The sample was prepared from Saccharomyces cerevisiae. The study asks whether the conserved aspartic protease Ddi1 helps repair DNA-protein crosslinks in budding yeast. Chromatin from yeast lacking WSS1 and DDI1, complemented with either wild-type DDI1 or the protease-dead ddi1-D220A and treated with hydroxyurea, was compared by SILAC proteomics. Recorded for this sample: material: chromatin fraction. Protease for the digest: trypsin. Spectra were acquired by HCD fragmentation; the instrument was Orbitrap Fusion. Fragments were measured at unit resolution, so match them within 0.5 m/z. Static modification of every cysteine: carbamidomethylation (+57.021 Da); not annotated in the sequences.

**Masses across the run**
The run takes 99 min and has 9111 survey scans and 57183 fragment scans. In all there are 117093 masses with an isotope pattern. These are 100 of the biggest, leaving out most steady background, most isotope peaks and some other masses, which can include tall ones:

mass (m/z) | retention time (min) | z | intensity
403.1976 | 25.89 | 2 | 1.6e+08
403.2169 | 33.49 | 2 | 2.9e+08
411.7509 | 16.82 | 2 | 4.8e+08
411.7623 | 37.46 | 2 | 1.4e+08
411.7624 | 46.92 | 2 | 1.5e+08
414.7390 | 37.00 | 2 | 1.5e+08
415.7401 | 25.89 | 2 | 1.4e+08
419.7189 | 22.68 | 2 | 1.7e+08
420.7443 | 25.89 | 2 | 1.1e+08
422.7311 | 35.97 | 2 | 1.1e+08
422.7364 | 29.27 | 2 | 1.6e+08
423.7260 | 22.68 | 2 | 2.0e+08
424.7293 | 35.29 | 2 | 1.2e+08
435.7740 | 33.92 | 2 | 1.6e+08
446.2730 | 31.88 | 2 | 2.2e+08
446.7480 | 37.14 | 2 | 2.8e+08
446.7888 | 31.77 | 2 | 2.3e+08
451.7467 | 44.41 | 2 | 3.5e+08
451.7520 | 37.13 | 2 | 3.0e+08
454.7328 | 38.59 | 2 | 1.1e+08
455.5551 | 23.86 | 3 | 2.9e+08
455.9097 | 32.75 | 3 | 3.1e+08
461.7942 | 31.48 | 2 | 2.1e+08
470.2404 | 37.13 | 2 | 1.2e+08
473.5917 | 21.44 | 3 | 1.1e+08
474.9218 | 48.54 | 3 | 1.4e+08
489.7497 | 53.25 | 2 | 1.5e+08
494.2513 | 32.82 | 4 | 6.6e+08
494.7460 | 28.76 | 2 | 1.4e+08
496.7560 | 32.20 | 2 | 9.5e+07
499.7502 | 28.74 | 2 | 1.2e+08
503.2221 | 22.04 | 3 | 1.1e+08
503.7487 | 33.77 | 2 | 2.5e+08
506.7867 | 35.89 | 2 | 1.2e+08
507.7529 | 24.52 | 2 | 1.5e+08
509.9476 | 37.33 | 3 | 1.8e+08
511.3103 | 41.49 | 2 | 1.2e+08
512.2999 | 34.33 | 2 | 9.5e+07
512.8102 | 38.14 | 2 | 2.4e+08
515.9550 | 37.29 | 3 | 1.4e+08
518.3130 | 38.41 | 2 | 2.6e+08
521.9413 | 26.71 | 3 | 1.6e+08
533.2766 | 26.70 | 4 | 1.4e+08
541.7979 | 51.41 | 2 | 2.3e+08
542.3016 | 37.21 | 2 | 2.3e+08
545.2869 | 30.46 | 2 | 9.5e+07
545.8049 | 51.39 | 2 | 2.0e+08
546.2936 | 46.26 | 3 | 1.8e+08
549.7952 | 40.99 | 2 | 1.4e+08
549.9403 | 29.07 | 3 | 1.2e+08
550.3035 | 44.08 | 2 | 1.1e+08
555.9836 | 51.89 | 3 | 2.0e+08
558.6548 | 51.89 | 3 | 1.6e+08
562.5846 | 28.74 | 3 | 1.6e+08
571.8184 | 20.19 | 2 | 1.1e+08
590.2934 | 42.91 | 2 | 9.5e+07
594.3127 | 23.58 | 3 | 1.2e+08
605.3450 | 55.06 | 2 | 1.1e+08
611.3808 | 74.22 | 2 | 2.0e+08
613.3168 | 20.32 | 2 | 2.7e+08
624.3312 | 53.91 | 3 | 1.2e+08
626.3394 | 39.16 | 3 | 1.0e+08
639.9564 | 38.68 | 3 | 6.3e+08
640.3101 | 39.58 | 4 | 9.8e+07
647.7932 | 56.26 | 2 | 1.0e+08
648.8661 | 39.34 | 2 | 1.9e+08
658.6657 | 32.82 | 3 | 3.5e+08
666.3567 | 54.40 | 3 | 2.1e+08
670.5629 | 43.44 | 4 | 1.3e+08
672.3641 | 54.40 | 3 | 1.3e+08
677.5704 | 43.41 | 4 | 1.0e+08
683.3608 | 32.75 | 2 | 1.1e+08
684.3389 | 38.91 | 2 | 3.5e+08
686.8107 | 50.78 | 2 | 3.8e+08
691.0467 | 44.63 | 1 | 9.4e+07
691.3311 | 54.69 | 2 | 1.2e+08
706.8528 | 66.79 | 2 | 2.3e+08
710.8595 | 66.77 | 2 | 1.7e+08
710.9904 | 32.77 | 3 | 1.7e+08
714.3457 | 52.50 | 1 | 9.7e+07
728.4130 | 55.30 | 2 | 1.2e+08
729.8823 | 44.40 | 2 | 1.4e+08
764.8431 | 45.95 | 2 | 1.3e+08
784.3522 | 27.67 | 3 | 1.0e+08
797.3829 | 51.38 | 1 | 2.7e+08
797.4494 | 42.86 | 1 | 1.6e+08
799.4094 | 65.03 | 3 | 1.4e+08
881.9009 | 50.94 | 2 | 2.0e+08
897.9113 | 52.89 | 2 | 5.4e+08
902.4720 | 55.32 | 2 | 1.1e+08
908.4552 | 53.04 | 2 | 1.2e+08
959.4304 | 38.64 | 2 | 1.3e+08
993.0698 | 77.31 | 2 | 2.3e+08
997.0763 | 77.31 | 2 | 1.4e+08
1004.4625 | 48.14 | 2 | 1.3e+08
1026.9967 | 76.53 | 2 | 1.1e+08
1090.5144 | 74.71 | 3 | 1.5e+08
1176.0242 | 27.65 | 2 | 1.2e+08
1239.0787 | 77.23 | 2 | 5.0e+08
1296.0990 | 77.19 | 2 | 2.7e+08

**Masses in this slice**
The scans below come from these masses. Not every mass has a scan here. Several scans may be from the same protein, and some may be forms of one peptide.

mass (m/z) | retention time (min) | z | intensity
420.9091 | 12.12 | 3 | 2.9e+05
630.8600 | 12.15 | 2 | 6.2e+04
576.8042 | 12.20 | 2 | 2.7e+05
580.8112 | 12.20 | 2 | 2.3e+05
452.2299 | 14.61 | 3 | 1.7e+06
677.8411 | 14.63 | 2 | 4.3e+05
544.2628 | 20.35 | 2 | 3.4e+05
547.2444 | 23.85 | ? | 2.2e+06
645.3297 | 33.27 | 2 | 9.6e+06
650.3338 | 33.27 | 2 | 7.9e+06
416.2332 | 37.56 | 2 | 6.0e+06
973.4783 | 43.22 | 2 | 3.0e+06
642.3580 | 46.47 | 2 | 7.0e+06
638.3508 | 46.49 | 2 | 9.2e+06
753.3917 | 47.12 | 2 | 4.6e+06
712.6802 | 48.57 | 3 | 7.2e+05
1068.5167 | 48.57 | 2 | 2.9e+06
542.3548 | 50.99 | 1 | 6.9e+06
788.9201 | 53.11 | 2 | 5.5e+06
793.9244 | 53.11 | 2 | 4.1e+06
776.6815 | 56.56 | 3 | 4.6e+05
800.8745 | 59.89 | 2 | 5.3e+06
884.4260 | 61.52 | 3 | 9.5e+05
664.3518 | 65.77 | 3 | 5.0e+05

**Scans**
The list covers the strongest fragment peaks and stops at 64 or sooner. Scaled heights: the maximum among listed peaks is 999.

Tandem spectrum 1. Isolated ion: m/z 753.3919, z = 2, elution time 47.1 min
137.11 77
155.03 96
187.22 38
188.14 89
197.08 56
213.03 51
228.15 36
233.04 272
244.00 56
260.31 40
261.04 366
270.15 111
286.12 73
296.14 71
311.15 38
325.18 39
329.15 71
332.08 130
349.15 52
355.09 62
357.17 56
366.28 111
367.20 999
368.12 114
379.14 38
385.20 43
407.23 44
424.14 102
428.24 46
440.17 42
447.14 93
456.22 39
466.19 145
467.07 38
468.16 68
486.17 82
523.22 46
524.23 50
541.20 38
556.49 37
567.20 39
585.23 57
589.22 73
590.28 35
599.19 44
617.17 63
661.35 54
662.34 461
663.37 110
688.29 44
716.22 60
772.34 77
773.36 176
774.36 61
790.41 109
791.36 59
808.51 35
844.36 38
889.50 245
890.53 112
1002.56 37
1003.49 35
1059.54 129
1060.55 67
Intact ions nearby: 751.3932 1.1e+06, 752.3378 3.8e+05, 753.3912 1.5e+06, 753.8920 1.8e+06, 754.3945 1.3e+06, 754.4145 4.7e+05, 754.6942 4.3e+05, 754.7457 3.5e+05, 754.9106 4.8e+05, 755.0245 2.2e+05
Interpretation: MEADGLVQPVVPDK[Label:13C(6)15N(2)]
Certainty: high
Source protein: ABC transporter ATP-binding protein ARB1 (ARB1, P40024)
Explained peaks: 137.11 -> y1-H2O; 155.03 -> y1; 233.04 -> a2; 261.04 -> b2; 270.15 -> y2; 332.08 -> b3; 349.15 -> y3-H2O; 367.20 -> y3; 368.12 -> y3 13C; 447.14 -> b4; 466.19 -> y4; 467.07 -> y4 13C; 486.17 -> b5-H2O; 589.22 -> a6; 599.19 -> b6-H2O; 617.17 -> b6; 662.34 -> y6; 663.37 -> y6 13C; 716.22 -> b7; 772.34 -> y7-H2O; 773.36 -> y7-NH3; 774.36 -> y7-NH3 13C; 790.41 -> y7; 791.36 -> y7 13C; 844.36 -> b8; 889.50 -> y8; 890.53 -> y8 13C; 1002.56 -> y9; 1059.54 -> y10; 1060.55 -> y10 13C

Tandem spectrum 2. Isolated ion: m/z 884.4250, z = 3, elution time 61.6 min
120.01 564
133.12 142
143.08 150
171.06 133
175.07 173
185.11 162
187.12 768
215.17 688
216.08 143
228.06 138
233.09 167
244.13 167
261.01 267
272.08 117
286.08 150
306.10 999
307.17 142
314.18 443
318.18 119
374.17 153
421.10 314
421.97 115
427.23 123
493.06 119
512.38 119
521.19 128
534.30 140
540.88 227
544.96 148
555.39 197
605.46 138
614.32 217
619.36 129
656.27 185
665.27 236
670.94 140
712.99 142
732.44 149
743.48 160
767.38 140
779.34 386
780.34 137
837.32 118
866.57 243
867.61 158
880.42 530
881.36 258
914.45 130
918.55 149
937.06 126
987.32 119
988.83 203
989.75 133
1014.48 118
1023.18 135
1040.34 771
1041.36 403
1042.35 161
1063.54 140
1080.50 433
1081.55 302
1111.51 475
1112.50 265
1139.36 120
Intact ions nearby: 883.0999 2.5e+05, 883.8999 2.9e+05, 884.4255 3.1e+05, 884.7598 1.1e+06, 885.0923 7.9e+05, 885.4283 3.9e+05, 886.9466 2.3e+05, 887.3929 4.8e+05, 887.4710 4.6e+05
Interpretation: TLVLVSHSQDFLN[Deamidated]GVCTNMIDMR
Certainty: fairly high
Source protein: ABC transporter ATP-binding protein ARB1 (ARB1, P40024)
Explained peaks: 120.01 -> imm(F); 175.07 -> y1; 187.12 -> a2; 215.17 -> b2; 286.08 -> a3; 306.10 -> y2; 314.18 -> b3; 421.10 -> y3; 421.97 -> y3 13C; 427.23 -> b4; 534.30 -> y4; 540.88 -> b10++; 605.46 -> b11-H2O++; 614.32 -> b11++; 656.27 -> y11++; 665.27 -> y5; 670.94 -> b12++; 712.99 -> y12++; 732.44 -> b7-H2O; 779.34 -> y6; 780.34 -> y6 13C; 837.32 -> b8; 880.42 -> y7; 881.36 -> y7 13C; 937.06 -> b17++; 1040.34 -> y8; 1041.36 -> y8 13C; 1063.54 -> y18++ or b10-NH3; 1080.50 -> b10; 1081.55 -> b10 13C; 1139.36 -> y9

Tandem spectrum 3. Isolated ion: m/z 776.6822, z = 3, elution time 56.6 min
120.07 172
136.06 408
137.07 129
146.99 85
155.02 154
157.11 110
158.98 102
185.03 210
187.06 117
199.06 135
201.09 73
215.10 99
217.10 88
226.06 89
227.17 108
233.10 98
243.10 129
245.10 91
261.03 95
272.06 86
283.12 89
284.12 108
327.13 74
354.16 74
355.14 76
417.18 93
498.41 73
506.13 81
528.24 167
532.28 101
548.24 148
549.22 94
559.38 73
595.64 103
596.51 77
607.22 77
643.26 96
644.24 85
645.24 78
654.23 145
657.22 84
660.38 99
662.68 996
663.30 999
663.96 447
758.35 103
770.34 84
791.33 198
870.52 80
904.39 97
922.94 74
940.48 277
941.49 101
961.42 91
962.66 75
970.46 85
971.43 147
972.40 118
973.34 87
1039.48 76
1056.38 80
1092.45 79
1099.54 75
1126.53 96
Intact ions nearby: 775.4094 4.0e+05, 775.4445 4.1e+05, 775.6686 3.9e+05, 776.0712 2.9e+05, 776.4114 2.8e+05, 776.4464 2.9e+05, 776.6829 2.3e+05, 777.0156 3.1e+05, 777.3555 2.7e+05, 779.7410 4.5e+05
Interpretation: K[Label:13C(6)15N(2)]DDFQDSQTYSTIMQDFDK[Label:13C(6)15N(2)]
Certainty: high
Source protein: Meiotic sister chromatid recombination protein 1 (MSC1, Q03104)
Explained peaks: 120.07 -> imm(F); 136.06 -> imm(Y); 155.02 -> y1; 417.18 -> y3; 528.24 -> b9-H2O++; 532.28 -> y4; 643.26 -> y5-NH3; 660.38 -> y5; 662.68 -> b11++; 791.33 -> y6; 904.39 -> y7; 1092.45 -> y9

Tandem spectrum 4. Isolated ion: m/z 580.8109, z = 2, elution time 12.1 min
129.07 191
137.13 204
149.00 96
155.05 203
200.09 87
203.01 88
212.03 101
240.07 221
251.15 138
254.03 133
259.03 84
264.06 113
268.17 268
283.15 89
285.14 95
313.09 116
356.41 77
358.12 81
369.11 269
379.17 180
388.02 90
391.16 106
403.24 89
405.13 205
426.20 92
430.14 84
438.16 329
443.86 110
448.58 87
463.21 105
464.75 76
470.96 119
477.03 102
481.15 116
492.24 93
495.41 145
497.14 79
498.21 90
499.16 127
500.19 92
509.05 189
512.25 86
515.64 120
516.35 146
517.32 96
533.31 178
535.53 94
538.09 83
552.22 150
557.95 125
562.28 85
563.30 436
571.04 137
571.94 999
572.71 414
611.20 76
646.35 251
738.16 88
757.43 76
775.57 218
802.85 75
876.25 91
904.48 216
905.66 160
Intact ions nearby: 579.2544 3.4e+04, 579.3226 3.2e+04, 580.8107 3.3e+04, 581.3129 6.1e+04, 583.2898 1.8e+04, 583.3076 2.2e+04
Interpretation: QQEEIQHIK[Label:13C(6)15N(2)]
Certainty: high
Source protein: ABC transporter ATP-binding protein ARB1 (ARB1, P40024)
Explained peaks: 155.05 -> y1; 240.07 -> b2-NH3; 251.15 -> y2-NH3; 268.17 -> y2; 358.12 -> a3; 369.11 -> b3-NH3; 405.13 -> y3; 438.16 -> b7-H2O++; 497.14 -> b4-H2O; 533.31 -> y4; 571.94 -> prec-H2O++; 611.20 -> b5-NH3; 646.35 -> y5; 757.43 -> y6-H2O; 904.48 -> y7; 905.66 -> y7 13C

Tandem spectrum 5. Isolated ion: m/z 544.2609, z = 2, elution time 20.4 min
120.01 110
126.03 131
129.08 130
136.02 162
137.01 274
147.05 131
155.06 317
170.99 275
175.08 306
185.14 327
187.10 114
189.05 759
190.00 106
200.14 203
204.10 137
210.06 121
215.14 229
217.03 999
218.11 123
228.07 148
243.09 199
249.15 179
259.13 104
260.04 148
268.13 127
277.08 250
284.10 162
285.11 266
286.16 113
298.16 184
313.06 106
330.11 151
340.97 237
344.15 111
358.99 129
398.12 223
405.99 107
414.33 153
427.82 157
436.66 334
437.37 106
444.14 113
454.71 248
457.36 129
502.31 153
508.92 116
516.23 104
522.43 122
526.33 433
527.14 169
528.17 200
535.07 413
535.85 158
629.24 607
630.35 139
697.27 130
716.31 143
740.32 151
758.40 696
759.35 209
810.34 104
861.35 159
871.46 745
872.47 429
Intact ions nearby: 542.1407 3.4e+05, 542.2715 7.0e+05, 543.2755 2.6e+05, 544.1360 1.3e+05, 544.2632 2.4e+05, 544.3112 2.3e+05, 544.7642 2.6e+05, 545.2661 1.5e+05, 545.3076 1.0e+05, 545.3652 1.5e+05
Interpretation: SELETNQMK[Label:13C(6)15N(2)]
Certainty: high
Source protein: ABC transporter ATP-binding protein ARB1 (ARB1, P40024)
Explained peaks: 155.06 -> y1; 189.05 -> a2; 217.03 -> b2; 268.13 -> y2-H2O; 286.16 -> y2; 330.11 -> b3; 436.66 -> y7++; 528.17 -> y4; 535.07 -> prec-H2O++; 629.24 -> y5; 630.35 -> y5 13C; 740.32 -> y6-H2O; 758.40 -> y6; 759.35 -> y6 13C; 871.46 -> y7; 872.47 -> y7 13C

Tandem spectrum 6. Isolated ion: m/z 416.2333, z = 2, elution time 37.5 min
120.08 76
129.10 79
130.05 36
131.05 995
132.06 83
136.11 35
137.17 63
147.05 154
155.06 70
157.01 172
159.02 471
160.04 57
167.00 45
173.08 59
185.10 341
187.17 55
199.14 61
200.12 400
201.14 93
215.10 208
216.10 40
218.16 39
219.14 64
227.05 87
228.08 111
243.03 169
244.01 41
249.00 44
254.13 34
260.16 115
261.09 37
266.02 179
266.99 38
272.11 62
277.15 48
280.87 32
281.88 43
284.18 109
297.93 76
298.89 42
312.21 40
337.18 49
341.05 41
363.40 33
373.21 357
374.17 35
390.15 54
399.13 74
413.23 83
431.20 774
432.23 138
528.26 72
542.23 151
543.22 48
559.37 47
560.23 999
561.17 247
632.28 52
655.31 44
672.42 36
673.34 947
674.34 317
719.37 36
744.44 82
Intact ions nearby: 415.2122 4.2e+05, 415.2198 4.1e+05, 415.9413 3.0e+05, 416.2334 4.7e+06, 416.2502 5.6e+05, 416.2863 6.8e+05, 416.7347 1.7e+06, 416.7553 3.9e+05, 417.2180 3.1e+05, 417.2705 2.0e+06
Interpretation: SALEFVR[Label:13C(6)15N(4)]
Certainty: high
Source protein: ABC transporter ATP-binding protein ARB1 (ARB1, P40024)
Explained peaks: 120.08 -> imm(F); 131.05 -> a2; 159.02 -> b2; 185.10 -> y1; 254.13 -> b3-H2O; 272.11 -> b3; 284.18 -> y2; 337.18 -> y5++; 373.21 -> y6++ or a4; 413.23 -> y3-H2O; 431.20 -> y3; 432.23 -> y3 13C; 542.23 -> y4-H2O; 560.23 -> y4; 561.17 -> y4 13C; 655.31 -> y5-H2O; 673.34 -> y5; 674.34 -> y5 13C; 744.44 -> y6

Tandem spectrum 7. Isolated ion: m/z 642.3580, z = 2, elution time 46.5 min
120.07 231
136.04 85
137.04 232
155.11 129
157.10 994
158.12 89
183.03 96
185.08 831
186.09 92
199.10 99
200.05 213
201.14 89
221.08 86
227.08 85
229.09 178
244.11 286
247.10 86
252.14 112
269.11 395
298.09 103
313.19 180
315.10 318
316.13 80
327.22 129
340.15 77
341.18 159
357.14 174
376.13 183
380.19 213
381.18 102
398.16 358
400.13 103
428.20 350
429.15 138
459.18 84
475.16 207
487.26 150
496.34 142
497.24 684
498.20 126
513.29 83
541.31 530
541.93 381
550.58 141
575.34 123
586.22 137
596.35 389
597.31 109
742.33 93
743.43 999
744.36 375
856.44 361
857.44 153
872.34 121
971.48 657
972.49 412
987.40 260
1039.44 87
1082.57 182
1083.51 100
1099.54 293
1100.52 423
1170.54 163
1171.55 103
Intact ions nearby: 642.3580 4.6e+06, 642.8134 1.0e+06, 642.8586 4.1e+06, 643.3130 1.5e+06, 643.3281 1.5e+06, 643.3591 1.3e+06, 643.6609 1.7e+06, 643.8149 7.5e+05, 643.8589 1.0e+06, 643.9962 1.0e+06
Interpretation: IAQDIFVVENK[Label:13C(6)15N(2)]
Certainty: high
Source protein: ABC transporter ATP-binding protein ARB1 (ARB1, P40024)
Explained peaks: 120.07 -> imm(F); 137.04 -> y1-H2O; 155.11 -> y1; 157.10 -> a2; 185.08 -> b2; 252.14 -> y2-NH3; 269.11 -> y2; 313.19 -> b3; 380.19 -> y3-H2O; 398.16 -> y3; 400.13 -> a4; 428.20 -> b4; 429.15 -> b4 13C; 497.24 -> y4; 498.20 -> y4 13C; 513.29 -> a5; 541.31 -> b5; 596.35 -> y5; 597.31 -> y5 13C; 743.43 -> y6; 744.36 -> y6 13C; 856.44 -> y7; 857.44 -> y7 13C; 971.48 -> y8; 972.49 -> y8 13C; 1082.57 -> y9-NH3; 1083.51 -> y9-NH3 13C; 1099.54 -> y9; 1170.54 -> y10; 1171.55 -> y10 13C

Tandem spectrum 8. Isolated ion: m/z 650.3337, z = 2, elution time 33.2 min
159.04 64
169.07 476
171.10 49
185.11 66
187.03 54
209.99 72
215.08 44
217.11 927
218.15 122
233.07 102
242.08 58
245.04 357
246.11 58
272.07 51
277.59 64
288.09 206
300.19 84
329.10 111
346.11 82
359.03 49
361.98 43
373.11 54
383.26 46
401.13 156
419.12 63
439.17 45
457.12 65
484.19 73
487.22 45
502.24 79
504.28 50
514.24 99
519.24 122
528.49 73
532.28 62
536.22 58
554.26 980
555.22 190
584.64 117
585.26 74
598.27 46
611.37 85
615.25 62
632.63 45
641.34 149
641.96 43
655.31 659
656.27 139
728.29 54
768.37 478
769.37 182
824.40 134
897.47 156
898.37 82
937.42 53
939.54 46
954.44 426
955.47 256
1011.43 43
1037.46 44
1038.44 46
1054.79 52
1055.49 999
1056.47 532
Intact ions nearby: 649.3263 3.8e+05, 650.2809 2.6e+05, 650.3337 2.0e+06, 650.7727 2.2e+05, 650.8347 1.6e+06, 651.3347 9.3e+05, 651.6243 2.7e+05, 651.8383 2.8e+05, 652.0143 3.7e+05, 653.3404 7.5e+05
Interpretation: IMTGELTPQSGR[Label:13C(6)15N(4)]
Certainty: high
Source protein: ABC transporter ATP-binding protein ARB1 (ARB1, P40024)
Explained peaks: 185.11 -> y1; 217.11 -> a2; 242.08 -> y2; 245.04 -> b2; 329.10 -> y3; 346.11 -> b3; 439.17 -> y4-H2O; 457.12 -> y4; 504.28 -> a5; 514.24 -> b5-H2O; 519.24 -> y10-H2O++; 532.28 -> b5; 536.22 -> y5-H2O; 554.26 -> y5; 555.22 -> y5 13C; 641.34 -> prec-H2O++; 655.31 -> y6; 656.27 -> y6 13C; 728.29 -> b7-H2O; 768.37 -> y7; 769.37 -> y7 13C; 897.47 -> y8; 898.37 -> y8 13C; 937.42 -> y9-NH3; 954.44 -> y9; 955.47 -> y9 13C; 1037.46 -> y10-H2O; 1038.44 -> y10-NH3; 1055.49 -> y10; 1056.47 -> y10 13C

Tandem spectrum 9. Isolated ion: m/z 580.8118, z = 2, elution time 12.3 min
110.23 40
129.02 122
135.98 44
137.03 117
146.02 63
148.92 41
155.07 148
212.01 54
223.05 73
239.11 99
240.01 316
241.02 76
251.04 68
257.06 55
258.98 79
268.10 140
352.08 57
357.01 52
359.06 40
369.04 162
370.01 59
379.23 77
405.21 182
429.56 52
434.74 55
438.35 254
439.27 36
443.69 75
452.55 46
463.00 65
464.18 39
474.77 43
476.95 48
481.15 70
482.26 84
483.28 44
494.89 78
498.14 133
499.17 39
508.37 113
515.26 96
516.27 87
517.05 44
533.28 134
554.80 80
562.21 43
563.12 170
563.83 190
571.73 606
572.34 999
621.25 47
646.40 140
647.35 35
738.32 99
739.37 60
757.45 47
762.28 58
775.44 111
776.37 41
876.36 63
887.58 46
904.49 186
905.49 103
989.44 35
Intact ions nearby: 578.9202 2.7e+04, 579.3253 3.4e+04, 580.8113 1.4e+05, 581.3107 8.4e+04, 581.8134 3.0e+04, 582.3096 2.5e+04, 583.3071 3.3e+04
The same precursor as scan 4 and at about the same time. The peaks in common include scan 4's y1, y2, y3, y4, y5 and y7.
Interpretation: QQEEIQHIK[Label:13C(6)15N(2)]
Certainty: high
Source protein: ABC transporter ATP-binding protein ARB1 (ARB1, P40024)
Explained peaks: 137.03 -> y1-H2O; 155.07 -> y1; 239.11 -> b2-H2O; 240.01 -> b2-NH3; 257.06 -> b2; 268.10 -> y2; 369.04 -> b3-NH3; 405.21 -> y3; 498.14 -> b4-NH3; 499.17 -> b4-NH3 13C; 515.26 -> b4; 533.28 -> y4; 571.73 -> prec-H2O++; 646.40 -> y5; 647.35 -> y5 13C; 738.32 -> b6-H2O; 757.45 -> y6-H2O; 775.44 -> y6; 776.37 -> y6 13C; 876.36 -> b7-NH3; 904.49 -> y7; 905.49 -> y7 13C; 989.44 -> b8-NH3

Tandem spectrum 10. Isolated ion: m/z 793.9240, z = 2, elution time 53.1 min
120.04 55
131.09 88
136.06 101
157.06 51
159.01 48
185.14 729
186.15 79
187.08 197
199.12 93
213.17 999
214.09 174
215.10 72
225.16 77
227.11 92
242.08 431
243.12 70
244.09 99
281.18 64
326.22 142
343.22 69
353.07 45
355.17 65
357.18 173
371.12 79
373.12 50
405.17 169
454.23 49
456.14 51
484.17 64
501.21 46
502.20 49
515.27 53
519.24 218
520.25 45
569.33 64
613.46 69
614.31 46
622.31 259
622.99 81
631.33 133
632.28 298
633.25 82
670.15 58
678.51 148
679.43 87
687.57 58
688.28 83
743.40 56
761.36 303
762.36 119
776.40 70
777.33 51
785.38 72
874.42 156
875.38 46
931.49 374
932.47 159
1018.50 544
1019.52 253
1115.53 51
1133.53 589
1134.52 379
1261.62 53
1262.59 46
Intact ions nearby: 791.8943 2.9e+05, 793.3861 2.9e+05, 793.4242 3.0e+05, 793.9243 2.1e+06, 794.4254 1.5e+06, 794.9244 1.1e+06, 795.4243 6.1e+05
Interpretation: VLIQDSGLELNYGR[Label:13C(6)15N(4)]
Certainty: high
Source protein: ABC transporter ATP-binding protein ARB1 (ARB1, P40024)
Explained peaks: 136.06 -> imm(Y); 185.14 -> y1 or a2; 213.17 -> b2; 225.16 -> y2-NH3; 242.08 -> y2; 326.22 -> b3; 405.17 -> y3; 454.23 -> b4; 501.21 -> y4-H2O; 502.20 -> y4-NH3; 519.24 -> y4; 520.25 -> y4 13C; 569.33 -> b5; 622.31 -> y11-H2O++; 631.33 -> y11++; 632.28 -> y5; 633.25 -> y5 13C; 688.28 -> y12++; 743.40 -> y6-H2O; 761.36 -> y6; 762.36 -> y6 13C; 874.42 -> y7; 875.38 -> y7 13C; 931.49 -> y8; 932.47 -> y8 13C; 1018.50 -> y9; 1019.52 -> y9 13C; 1115.53 -> y10-H2O; 1133.53 -> y10; 1134.52 -> y10 13C; 1261.62 -> y11; 1262.59 -> y11 13C

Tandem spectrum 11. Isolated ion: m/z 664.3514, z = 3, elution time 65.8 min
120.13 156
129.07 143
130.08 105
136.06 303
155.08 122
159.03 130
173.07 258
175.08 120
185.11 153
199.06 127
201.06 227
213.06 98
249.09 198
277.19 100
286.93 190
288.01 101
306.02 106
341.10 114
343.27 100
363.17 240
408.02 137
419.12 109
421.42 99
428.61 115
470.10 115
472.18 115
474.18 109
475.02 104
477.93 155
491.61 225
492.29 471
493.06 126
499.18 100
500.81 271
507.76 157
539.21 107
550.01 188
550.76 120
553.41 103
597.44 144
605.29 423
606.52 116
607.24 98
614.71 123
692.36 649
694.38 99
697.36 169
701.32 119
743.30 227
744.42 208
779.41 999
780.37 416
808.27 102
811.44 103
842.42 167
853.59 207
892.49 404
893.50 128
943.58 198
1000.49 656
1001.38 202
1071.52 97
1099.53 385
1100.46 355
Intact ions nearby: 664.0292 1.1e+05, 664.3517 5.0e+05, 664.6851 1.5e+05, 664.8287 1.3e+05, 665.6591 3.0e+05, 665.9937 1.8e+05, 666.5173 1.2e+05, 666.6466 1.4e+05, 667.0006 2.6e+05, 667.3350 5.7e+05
Interpretation: DGLSDRVVTGVLSSLETSR
Certainty: high
Source protein: ABC transporter ATP-binding protein ARB1 (ARB1, P40024)
Explained peaks: 155.08 -> b2-H2O; 173.07 -> b2; 175.08 -> y1; 363.17 -> y3; 472.18 -> b9++; 474.18 -> y4-H2O; 492.29 -> y4; 500.81 -> b10++; 550.76 -> b11++; 605.29 -> y5; 607.24 -> y17+++ or b12++; 692.36 -> y6; 743.30 -> b7; 779.41 -> y7; 780.37 -> y7 13C; 842.42 -> b8; 853.59 -> y16++; 892.49 -> y8; 893.50 -> y8 13C; 943.58 -> b9; 1000.49 -> b10; 1001.38 -> b10 13C; 1099.53 -> b11

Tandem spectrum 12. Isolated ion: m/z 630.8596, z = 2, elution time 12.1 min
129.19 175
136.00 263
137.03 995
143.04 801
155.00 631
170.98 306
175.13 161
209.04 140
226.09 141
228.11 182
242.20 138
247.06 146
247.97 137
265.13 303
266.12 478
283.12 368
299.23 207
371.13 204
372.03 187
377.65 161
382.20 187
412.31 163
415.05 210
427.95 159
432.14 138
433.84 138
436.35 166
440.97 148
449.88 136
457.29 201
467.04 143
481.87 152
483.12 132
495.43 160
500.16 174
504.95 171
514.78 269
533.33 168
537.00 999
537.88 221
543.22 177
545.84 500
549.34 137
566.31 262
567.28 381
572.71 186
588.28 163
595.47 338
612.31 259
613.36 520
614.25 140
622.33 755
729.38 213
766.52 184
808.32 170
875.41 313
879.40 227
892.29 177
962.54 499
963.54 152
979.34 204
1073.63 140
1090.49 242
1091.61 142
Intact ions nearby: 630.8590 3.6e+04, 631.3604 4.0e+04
Interpretation: AVQSK[Label:13C(6)15N(2)]DELVQK[Label:13C(6)15N(2)]
Certainty: high
Source protein: Meiotic sister chromatid recombination protein 1 (MSC1, Q03104)
Explained peaks: 137.03 -> y1-H2O; 143.04 -> a2; 155.00 -> y1; 170.98 -> b2; 265.13 -> y2-H2O; 266.12 -> y2-NH3; 283.12 -> y2; 299.23 -> b3; 382.20 -> y3; 481.87 -> y8++; 545.84 -> y9++; 595.47 -> y10++; 875.41 -> y7; 879.40 -> b8; 962.54 -> y8; 963.54 -> y8 13C; 1090.49 -> y9; 1091.61 -> y9 13C

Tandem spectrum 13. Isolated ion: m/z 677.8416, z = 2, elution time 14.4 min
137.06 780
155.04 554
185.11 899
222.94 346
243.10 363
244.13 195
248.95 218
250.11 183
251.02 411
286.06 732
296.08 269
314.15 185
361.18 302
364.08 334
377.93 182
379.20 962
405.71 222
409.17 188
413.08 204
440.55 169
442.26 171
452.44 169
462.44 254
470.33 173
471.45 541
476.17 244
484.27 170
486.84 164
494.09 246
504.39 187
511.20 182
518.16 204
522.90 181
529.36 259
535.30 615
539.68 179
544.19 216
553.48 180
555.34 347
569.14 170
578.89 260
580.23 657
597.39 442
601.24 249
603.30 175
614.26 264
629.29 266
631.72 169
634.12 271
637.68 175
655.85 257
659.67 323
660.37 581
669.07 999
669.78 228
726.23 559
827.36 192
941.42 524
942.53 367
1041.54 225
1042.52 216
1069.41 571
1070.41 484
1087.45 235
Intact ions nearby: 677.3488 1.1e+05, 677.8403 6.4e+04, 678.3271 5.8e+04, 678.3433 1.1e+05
Relative to scan 5, this peptide measures about 267.16 Da heavier. The peaks in common include that scan's y1, y2 and y5. Shifted by that mass: scan 5's b2 to 484.27 (b4 here), b3 to 597.39 (b5 here).
Interpretation: TR[Label:13C(6)15N(4)]SELETNQMK[Label:13C(6)15N(2)]
Certainty: high
Source protein: ABC transporter ATP-binding protein ARB1 (ARB1, P40024)
Explained peaks: 137.06 -> y1-H2O; 155.04 -> y1; 251.02 -> b2-NH3; 286.06 -> y2; 484.27 -> b4; 511.20 -> y4-NH3; 535.30 -> b9++ or y9-H2O++; 544.19 -> y9++; 580.23 -> b5-NH3; 597.39 -> b5; 629.29 -> y5; 669.07 -> prec-H2O++; 726.23 -> b6; 827.36 -> b7; 941.42 -> b8; 942.53 -> b8 13C; 1069.41 -> b9; 1070.41 -> b9 13C; 1087.45 -> y9

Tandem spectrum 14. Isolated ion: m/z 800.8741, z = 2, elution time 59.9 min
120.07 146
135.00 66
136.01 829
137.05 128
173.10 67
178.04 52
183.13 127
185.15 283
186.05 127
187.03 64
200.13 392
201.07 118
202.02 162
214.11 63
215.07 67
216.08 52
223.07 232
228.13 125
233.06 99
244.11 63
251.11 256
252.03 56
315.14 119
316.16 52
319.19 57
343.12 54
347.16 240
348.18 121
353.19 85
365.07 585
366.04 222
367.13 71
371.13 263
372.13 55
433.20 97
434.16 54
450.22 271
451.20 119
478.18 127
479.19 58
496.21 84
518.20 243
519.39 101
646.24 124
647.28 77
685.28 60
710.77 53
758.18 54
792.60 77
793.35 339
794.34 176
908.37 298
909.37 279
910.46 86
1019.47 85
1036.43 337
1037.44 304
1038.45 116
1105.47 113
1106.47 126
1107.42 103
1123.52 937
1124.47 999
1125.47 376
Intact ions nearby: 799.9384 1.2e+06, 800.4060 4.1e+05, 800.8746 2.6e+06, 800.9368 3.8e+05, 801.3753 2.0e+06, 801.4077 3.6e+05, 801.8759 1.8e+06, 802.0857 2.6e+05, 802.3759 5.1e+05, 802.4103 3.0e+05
Interpretation: YSNISQDFQFWR[Label:13C(6)15N(4)]
Certainty: high
Source protein: ABC transporter ATP-binding protein ARB1 (ARB1, P40024)
Explained peaks: 120.07 -> imm(F); 185.15 -> y1; 223.07 -> a2; 233.06 -> b2-H2O; 251.11 -> b2; 347.16 -> b3-H2O; 353.19 -> y2-H2O; 365.07 -> b3; 371.13 -> y2; 372.13 -> y2 13C; 450.22 -> a4; 478.18 -> b4; 518.20 -> y3; 519.39 -> y3 13C; 646.24 -> y4; 793.35 -> y5; 794.34 -> y5 13C; 908.37 -> y6; 1019.47 -> y7-NH3; 1036.43 -> y7; 1105.47 -> y8-H2O; 1106.47 -> y8-NH3; 1107.42 -> y8-NH3 13C; 1123.52 -> y8

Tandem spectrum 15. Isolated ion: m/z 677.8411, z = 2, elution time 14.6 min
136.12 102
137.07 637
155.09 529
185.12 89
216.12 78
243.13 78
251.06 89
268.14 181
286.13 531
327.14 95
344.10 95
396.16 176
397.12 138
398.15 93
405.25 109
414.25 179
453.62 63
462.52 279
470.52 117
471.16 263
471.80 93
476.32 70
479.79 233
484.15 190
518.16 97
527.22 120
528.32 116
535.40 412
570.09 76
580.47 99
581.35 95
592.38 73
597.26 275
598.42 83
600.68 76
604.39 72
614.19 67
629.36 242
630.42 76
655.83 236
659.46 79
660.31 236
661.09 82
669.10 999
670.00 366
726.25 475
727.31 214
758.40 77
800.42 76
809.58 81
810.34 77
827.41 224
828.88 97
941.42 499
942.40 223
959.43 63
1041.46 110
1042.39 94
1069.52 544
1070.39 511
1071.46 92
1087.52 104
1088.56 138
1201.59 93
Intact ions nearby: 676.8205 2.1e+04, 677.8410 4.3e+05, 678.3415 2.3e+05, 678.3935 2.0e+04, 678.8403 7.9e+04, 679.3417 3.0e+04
Same precursor as scan 13 and at about the same time. Shared peaks include scan 13's b6, b7, b8, b9, y1, y2, y5 and y9.
Interpretation: TR[Label:13C(6)15N(4)]SELETNQMK[Label:13C(6)15N(2)]
Certainty: high
Source protein: ABC transporter ATP-binding protein ARB1 (ARB1, P40024)
Explained peaks: 137.07 -> y1-H2O; 155.09 -> y1; 251.06 -> b2-NH3; 268.14 -> b2; 286.13 -> y2; 327.14 -> a3; 396.16 -> y3-H2O; 414.25 -> y3; 471.16 -> b8++; 484.15 -> b4; 535.40 -> b9++ or y9-H2O++; 597.26 -> b5; 598.42 -> b5 13C; 600.68 -> b10++; 629.36 -> y5; 630.42 -> y5 13C; 669.10 -> prec-H2O++; 726.25 -> b6; 727.31 -> b6 13C; 758.40 -> y6; 827.41 -> b7; 941.42 -> b8; 942.40 -> b8 13C; 1041.46 -> a9; 1069.52 -> b9; 1087.52 -> y9

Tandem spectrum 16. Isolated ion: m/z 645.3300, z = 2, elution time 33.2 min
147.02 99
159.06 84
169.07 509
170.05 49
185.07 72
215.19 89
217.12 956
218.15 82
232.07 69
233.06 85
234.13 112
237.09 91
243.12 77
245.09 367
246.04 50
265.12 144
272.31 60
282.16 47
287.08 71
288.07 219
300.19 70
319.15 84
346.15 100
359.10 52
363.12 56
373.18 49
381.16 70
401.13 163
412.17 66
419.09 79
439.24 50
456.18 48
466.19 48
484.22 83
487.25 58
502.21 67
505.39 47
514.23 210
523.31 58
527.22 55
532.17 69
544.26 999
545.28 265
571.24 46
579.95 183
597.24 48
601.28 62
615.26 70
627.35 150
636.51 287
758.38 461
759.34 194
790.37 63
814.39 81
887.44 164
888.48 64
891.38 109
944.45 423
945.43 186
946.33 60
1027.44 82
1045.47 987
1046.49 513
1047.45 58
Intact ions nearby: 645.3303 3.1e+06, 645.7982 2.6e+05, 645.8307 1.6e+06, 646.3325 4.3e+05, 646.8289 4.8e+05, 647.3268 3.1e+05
Against scan 8, the neutral mass is about 10.01 Da lighter. Shared peaks include that scan's b2, b3 and b5. Moved by the same mass: scan 8's y2 to 232.07, y3 to 319.15, y5 to 544.26, y7 to 758.38, y8 to 887.44.
Interpretation: IMTGELTPQSGR
Certainty: high
Source protein: ABC transporter ATP-binding protein ARB1 (ARB1, P40024)
Explained peaks: 215.19 -> y2-NH3; 217.12 -> a2; 232.07 -> y2; 245.09 -> b2; 319.15 -> y3; 346.15 -> b3; 514.23 -> b5-H2O; 523.31 -> y10++; 527.22 -> y5-NH3; 532.17 -> b5; 544.26 -> y5; 545.28 -> y5 13C; 579.95 -> y11-H2O++; 627.35 -> b6-H2O or y6-H2O; 636.51 -> prec-H2O++; 758.38 -> y7; 759.34 -> y7 13C; 887.44 -> y8; 888.48 -> y8 13C; 944.45 -> y9; 945.43 -> y9 13C; 1027.44 -> y10-H2O; 1045.47 -> y10; 1046.49 -> y10 13C

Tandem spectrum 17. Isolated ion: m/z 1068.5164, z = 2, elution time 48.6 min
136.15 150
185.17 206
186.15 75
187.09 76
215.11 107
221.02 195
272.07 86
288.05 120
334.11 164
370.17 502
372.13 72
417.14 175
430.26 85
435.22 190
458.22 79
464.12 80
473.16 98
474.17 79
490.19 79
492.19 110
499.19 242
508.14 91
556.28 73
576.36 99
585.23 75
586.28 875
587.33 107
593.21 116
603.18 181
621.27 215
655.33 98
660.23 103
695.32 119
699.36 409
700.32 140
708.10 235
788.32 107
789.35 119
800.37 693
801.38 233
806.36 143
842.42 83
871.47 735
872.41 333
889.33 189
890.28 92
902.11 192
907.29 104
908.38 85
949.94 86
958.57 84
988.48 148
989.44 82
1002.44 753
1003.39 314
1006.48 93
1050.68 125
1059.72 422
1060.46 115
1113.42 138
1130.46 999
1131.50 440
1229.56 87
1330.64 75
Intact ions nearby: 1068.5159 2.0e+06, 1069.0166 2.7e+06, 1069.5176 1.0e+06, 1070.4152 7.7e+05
Interpretation: YGLTGEGQTVQMATLSEGQR[Label:13C(6)15N(4)]
Certainty: high
Source protein: ABC transporter ATP-binding protein ARB1 (ARB1, P40024)
Explained peaks: 185.17 -> y1; 221.02 -> b2; 334.11 -> b3; 370.17 -> y3; 417.14 -> b4-H2O; 435.22 -> b4; 464.12 -> a5; 492.19 -> b5; 499.19 -> y4; 586.28 -> y5; 587.33 -> y5 13C; 593.21 -> a6; 603.18 -> b6-H2O; 621.27 -> b6; 660.23 -> b7-H2O; 699.36 -> y6; 700.32 -> y6 13C; 788.32 -> b8-H2O; 789.35 -> b8-NH3; 800.37 -> y7; 801.38 -> y7 13C; 806.36 -> b8; 871.47 -> y8; 872.41 -> y8 13C; 889.33 -> b9-H2O; 902.11 -> y17++; 907.29 -> b9; 958.57 -> y18++; 988.48 -> b10-H2O; 1002.44 -> y9; 1003.39 -> y9 13C; 1006.48 -> b10; 1059.72 -> prec-H2O++; 1130.46 -> y10; 1131.50 -> y10 13C; 1229.56 -> y11; 1330.64 -> y12

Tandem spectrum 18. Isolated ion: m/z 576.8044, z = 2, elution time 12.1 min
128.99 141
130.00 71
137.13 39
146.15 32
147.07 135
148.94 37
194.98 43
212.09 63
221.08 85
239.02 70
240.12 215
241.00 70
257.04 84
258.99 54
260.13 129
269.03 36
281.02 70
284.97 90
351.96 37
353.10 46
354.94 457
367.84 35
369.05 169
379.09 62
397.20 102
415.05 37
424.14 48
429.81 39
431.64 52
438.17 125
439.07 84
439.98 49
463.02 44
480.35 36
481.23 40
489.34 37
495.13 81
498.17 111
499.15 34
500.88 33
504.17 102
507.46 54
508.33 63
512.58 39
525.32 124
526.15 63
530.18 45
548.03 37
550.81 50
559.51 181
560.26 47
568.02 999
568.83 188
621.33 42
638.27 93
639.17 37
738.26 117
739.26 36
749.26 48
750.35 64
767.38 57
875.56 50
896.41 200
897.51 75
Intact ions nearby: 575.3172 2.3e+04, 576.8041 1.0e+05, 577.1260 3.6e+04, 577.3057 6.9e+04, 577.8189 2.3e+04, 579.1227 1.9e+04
Against scan 4, this peptide measures about 8.01 Da lighter. Shifted by that mass: that scan's y1 to 147.07, y2 to 260.13, y3 to 397.20, y4 to 525.32, y5 to 638.27.
Interpretation: QQEEIQHIK
Certainty: high
Source protein: ABC transporter ATP-binding protein ARB1 (ARB1, P40024)
Explained peaks: 128.99 -> y1-H2O; 147.07 -> y1; 239.02 -> b2-H2O; 240.12 -> b2-NH3; 257.04 -> b2; 260.13 -> y2; 369.05 -> b3-NH3; 397.20 -> y3; 498.17 -> b4-NH3; 499.15 -> b4-NH3 13C; 508.33 -> y4-NH3; 525.32 -> y4; 568.02 -> prec-H2O++; 621.33 -> y5-NH3; 638.27 -> y5; 639.17 -> y5 13C; 738.26 -> b6-H2O; 750.35 -> y6-NH3; 767.38 -> y6; 896.41 -> y7; 897.51 -> y7 13C

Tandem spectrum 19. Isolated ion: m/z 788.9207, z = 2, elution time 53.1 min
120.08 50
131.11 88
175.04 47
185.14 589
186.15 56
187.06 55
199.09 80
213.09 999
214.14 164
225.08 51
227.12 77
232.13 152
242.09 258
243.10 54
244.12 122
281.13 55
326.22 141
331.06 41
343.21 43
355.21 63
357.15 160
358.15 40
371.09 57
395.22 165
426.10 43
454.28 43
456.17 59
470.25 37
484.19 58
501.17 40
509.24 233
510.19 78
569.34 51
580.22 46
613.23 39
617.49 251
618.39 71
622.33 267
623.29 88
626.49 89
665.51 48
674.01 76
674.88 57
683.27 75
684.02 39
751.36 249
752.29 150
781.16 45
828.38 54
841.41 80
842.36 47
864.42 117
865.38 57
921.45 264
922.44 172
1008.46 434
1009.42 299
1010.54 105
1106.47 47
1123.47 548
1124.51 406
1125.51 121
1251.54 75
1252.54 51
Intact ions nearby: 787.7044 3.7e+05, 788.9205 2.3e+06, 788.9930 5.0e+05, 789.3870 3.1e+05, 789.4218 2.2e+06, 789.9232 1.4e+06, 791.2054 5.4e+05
Against scan 10, the neutral mass is about 10.01 Da lighter. Shared peaks include that scan's b2, b3, b4 and b5. Shifted by that mass: scan 10's y2 to 232.13, y3 to 395.22, y4 to 509.24, y5 to 622.33, y6 to 751.36.
Interpretation: VLIQDSGLELNYGR
Certainty: high
Source protein: ABC transporter ATP-binding protein ARB1 (ARB1, P40024)
Explained peaks: 175.04 -> y1; 185.14 -> a2; 213.09 -> b2; 232.13 -> y2; 326.22 -> b3; 395.22 -> y3; 454.28 -> b4; 509.24 -> y4; 510.19 -> y4 13C; 569.34 -> b5; 617.49 -> y11-H2O++; 622.33 -> y5; 623.29 -> y5 13C; 626.49 -> y11++; 751.36 -> y6; 752.29 -> y6 13C; 864.42 -> y7; 865.38 -> y7 13C; 921.45 -> y8; 922.44 -> y8 13C; 1008.46 -> y9; 1009.42 -> y9 13C; 1106.47 -> y10-NH3; 1123.47 -> y10; 1124.51 -> y10 13C; 1251.54 -> y11; 1252.54 -> y11 13C

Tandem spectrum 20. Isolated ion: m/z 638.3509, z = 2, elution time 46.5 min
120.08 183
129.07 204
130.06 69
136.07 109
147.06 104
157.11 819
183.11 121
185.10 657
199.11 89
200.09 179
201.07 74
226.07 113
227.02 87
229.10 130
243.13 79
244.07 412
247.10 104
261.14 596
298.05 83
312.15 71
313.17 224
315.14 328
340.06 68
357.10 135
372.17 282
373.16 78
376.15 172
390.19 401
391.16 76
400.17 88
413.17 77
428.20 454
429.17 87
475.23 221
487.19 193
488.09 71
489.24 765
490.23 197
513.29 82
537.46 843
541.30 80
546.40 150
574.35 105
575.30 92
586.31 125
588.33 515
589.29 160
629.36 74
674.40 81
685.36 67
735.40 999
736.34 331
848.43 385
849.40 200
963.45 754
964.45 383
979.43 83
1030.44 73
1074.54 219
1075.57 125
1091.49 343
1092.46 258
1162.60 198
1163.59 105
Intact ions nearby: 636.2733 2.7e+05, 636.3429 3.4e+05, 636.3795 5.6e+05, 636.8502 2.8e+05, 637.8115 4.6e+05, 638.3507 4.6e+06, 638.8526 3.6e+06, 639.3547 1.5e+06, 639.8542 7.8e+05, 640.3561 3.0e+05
Compared with scan 7, this peptide measures about 8.01 Da lighter. Recurring here: scan 7's b2, b3, b4 and b5. Shifted by that mass: that scan's y1 to 147.06, y2 to 261.14, y3 to 390.19, y4 to 489.24, y5 to 588.33.
Interpretation: IAQDIFVVENK
Certainty: high
Source protein: ABC transporter ATP-binding protein ARB1 (ARB1, P40024)
Explained peaks: 120.08 -> imm(F); 129.07 -> y1-H2O; 147.06 -> y1; 157.11 -> a2; 185.10 -> b2; 243.13 -> y2-H2O; 244.07 -> y2-NH3; 261.14 -> y2; 313.17 -> b3; 372.17 -> y3-H2O; 390.19 -> y3; 391.16 -> y3 13C; 400.17 -> a4; 428.20 -> b4; 429.17 -> b4 13C; 489.24 -> y4; 490.23 -> y4 13C; 513.29 -> a5; 541.30 -> b5; 546.40 -> y9++; 588.33 -> y5; 589.29 -> y5 13C; 629.36 -> prec-H2O++; 735.40 -> y6; 736.34 -> y6 13C; 848.43 -> y7; 849.40 -> y7 13C; 963.45 -> y8; 964.45 -> y8 13C; 1074.54 -> y9-NH3; 1075.57 -> y9-NH3 13C; 1091.49 -> y9; 1092.46 -> y9 13C; 1162.60 -> y10; 1163.59 -> y10 13C

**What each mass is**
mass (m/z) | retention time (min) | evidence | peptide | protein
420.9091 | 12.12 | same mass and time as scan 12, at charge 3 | AVQSK[Label:13C(6)15N(2)]DELVQK[Label:13C(6)15N(2)] | MSC1
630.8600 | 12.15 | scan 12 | AVQSK[Label:13C(6)15N(2)]DELVQK[Label:13C(6)15N(2)] | MSC1
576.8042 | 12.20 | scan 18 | QQEEIQHIK | ARB1
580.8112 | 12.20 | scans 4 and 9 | QQEEIQHIK[Label:13C(6)15N(2)] | ARB1
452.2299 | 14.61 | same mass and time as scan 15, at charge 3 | TR[Label:13C(6)15N(4)]SELETNQMK[Label:13C(6)15N(2)] | ARB1
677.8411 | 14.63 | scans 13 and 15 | TR[Label:13C(6)15N(4)]SELETNQMK[Label:13C(6)15N(2)] | ARB1
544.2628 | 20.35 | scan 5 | SELETNQMK[Label:13C(6)15N(2)] | ARB1
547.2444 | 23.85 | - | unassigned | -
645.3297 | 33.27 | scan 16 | IMTGELTPQSGR | ARB1
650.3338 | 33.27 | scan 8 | IMTGELTPQSGR[Label:13C(6)15N(4)] | ARB1
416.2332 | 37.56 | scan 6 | SALEFVR[Label:13C(6)15N(4)] | ARB1
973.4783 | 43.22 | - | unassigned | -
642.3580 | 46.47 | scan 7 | IAQDIFVVENK[Label:13C(6)15N(2)] | ARB1
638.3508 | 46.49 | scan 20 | IAQDIFVVENK | ARB1
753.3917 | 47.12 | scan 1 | MEADGLVQPVVPDK[Label:13C(6)15N(2)] | ARB1
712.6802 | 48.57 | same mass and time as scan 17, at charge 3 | YGLTGEGQTVQMATLSEGQR[Label:13C(6)15N(4)] | ARB1
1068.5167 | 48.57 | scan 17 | YGLTGEGQTVQMATLSEGQR[Label:13C(6)15N(4)] | ARB1
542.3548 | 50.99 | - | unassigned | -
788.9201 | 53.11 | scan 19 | VLIQDSGLELNYGR | ARB1
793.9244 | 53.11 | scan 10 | VLIQDSGLELNYGR[Label:13C(6)15N(4)] | ARB1
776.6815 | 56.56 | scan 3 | K[Label:13C(6)15N(2)]DDFQDSQTYSTIMQDFDK[Label:13C(6)15N(2)] | MSC1
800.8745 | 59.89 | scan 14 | YSNISQDFQFWR[Label:13C(6)15N(4)] | ARB1
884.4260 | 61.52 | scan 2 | TLVLVSHSQDFLN[Deamidated]GVCTNMIDMR | ARB1
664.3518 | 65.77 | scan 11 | DGLSDRVVTGVLSSLETSR | ARB1

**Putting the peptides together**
- Scans 1, 2, 4, 5, 6, 7, 8, 9, 10, 11, 13, 14, 15, 16, 17, 18, 19 and 20: 12 peptides of ABC transporter ATP-binding protein ARB1 (ARB1, P40024). These scans cover residues 62-80, 95-108, 275-297, 314-324, 329-337, 363-376, 440-451, 476-482, 485-496, 502-521 and 578-588 of its 610 residues.
- Scans 3 and 12: 2 peptides of Meiotic sister chromatid recombination protein 1 (MSC1, Q03104). These scans cover residues 187-197 and 409-427 of its 513 residues.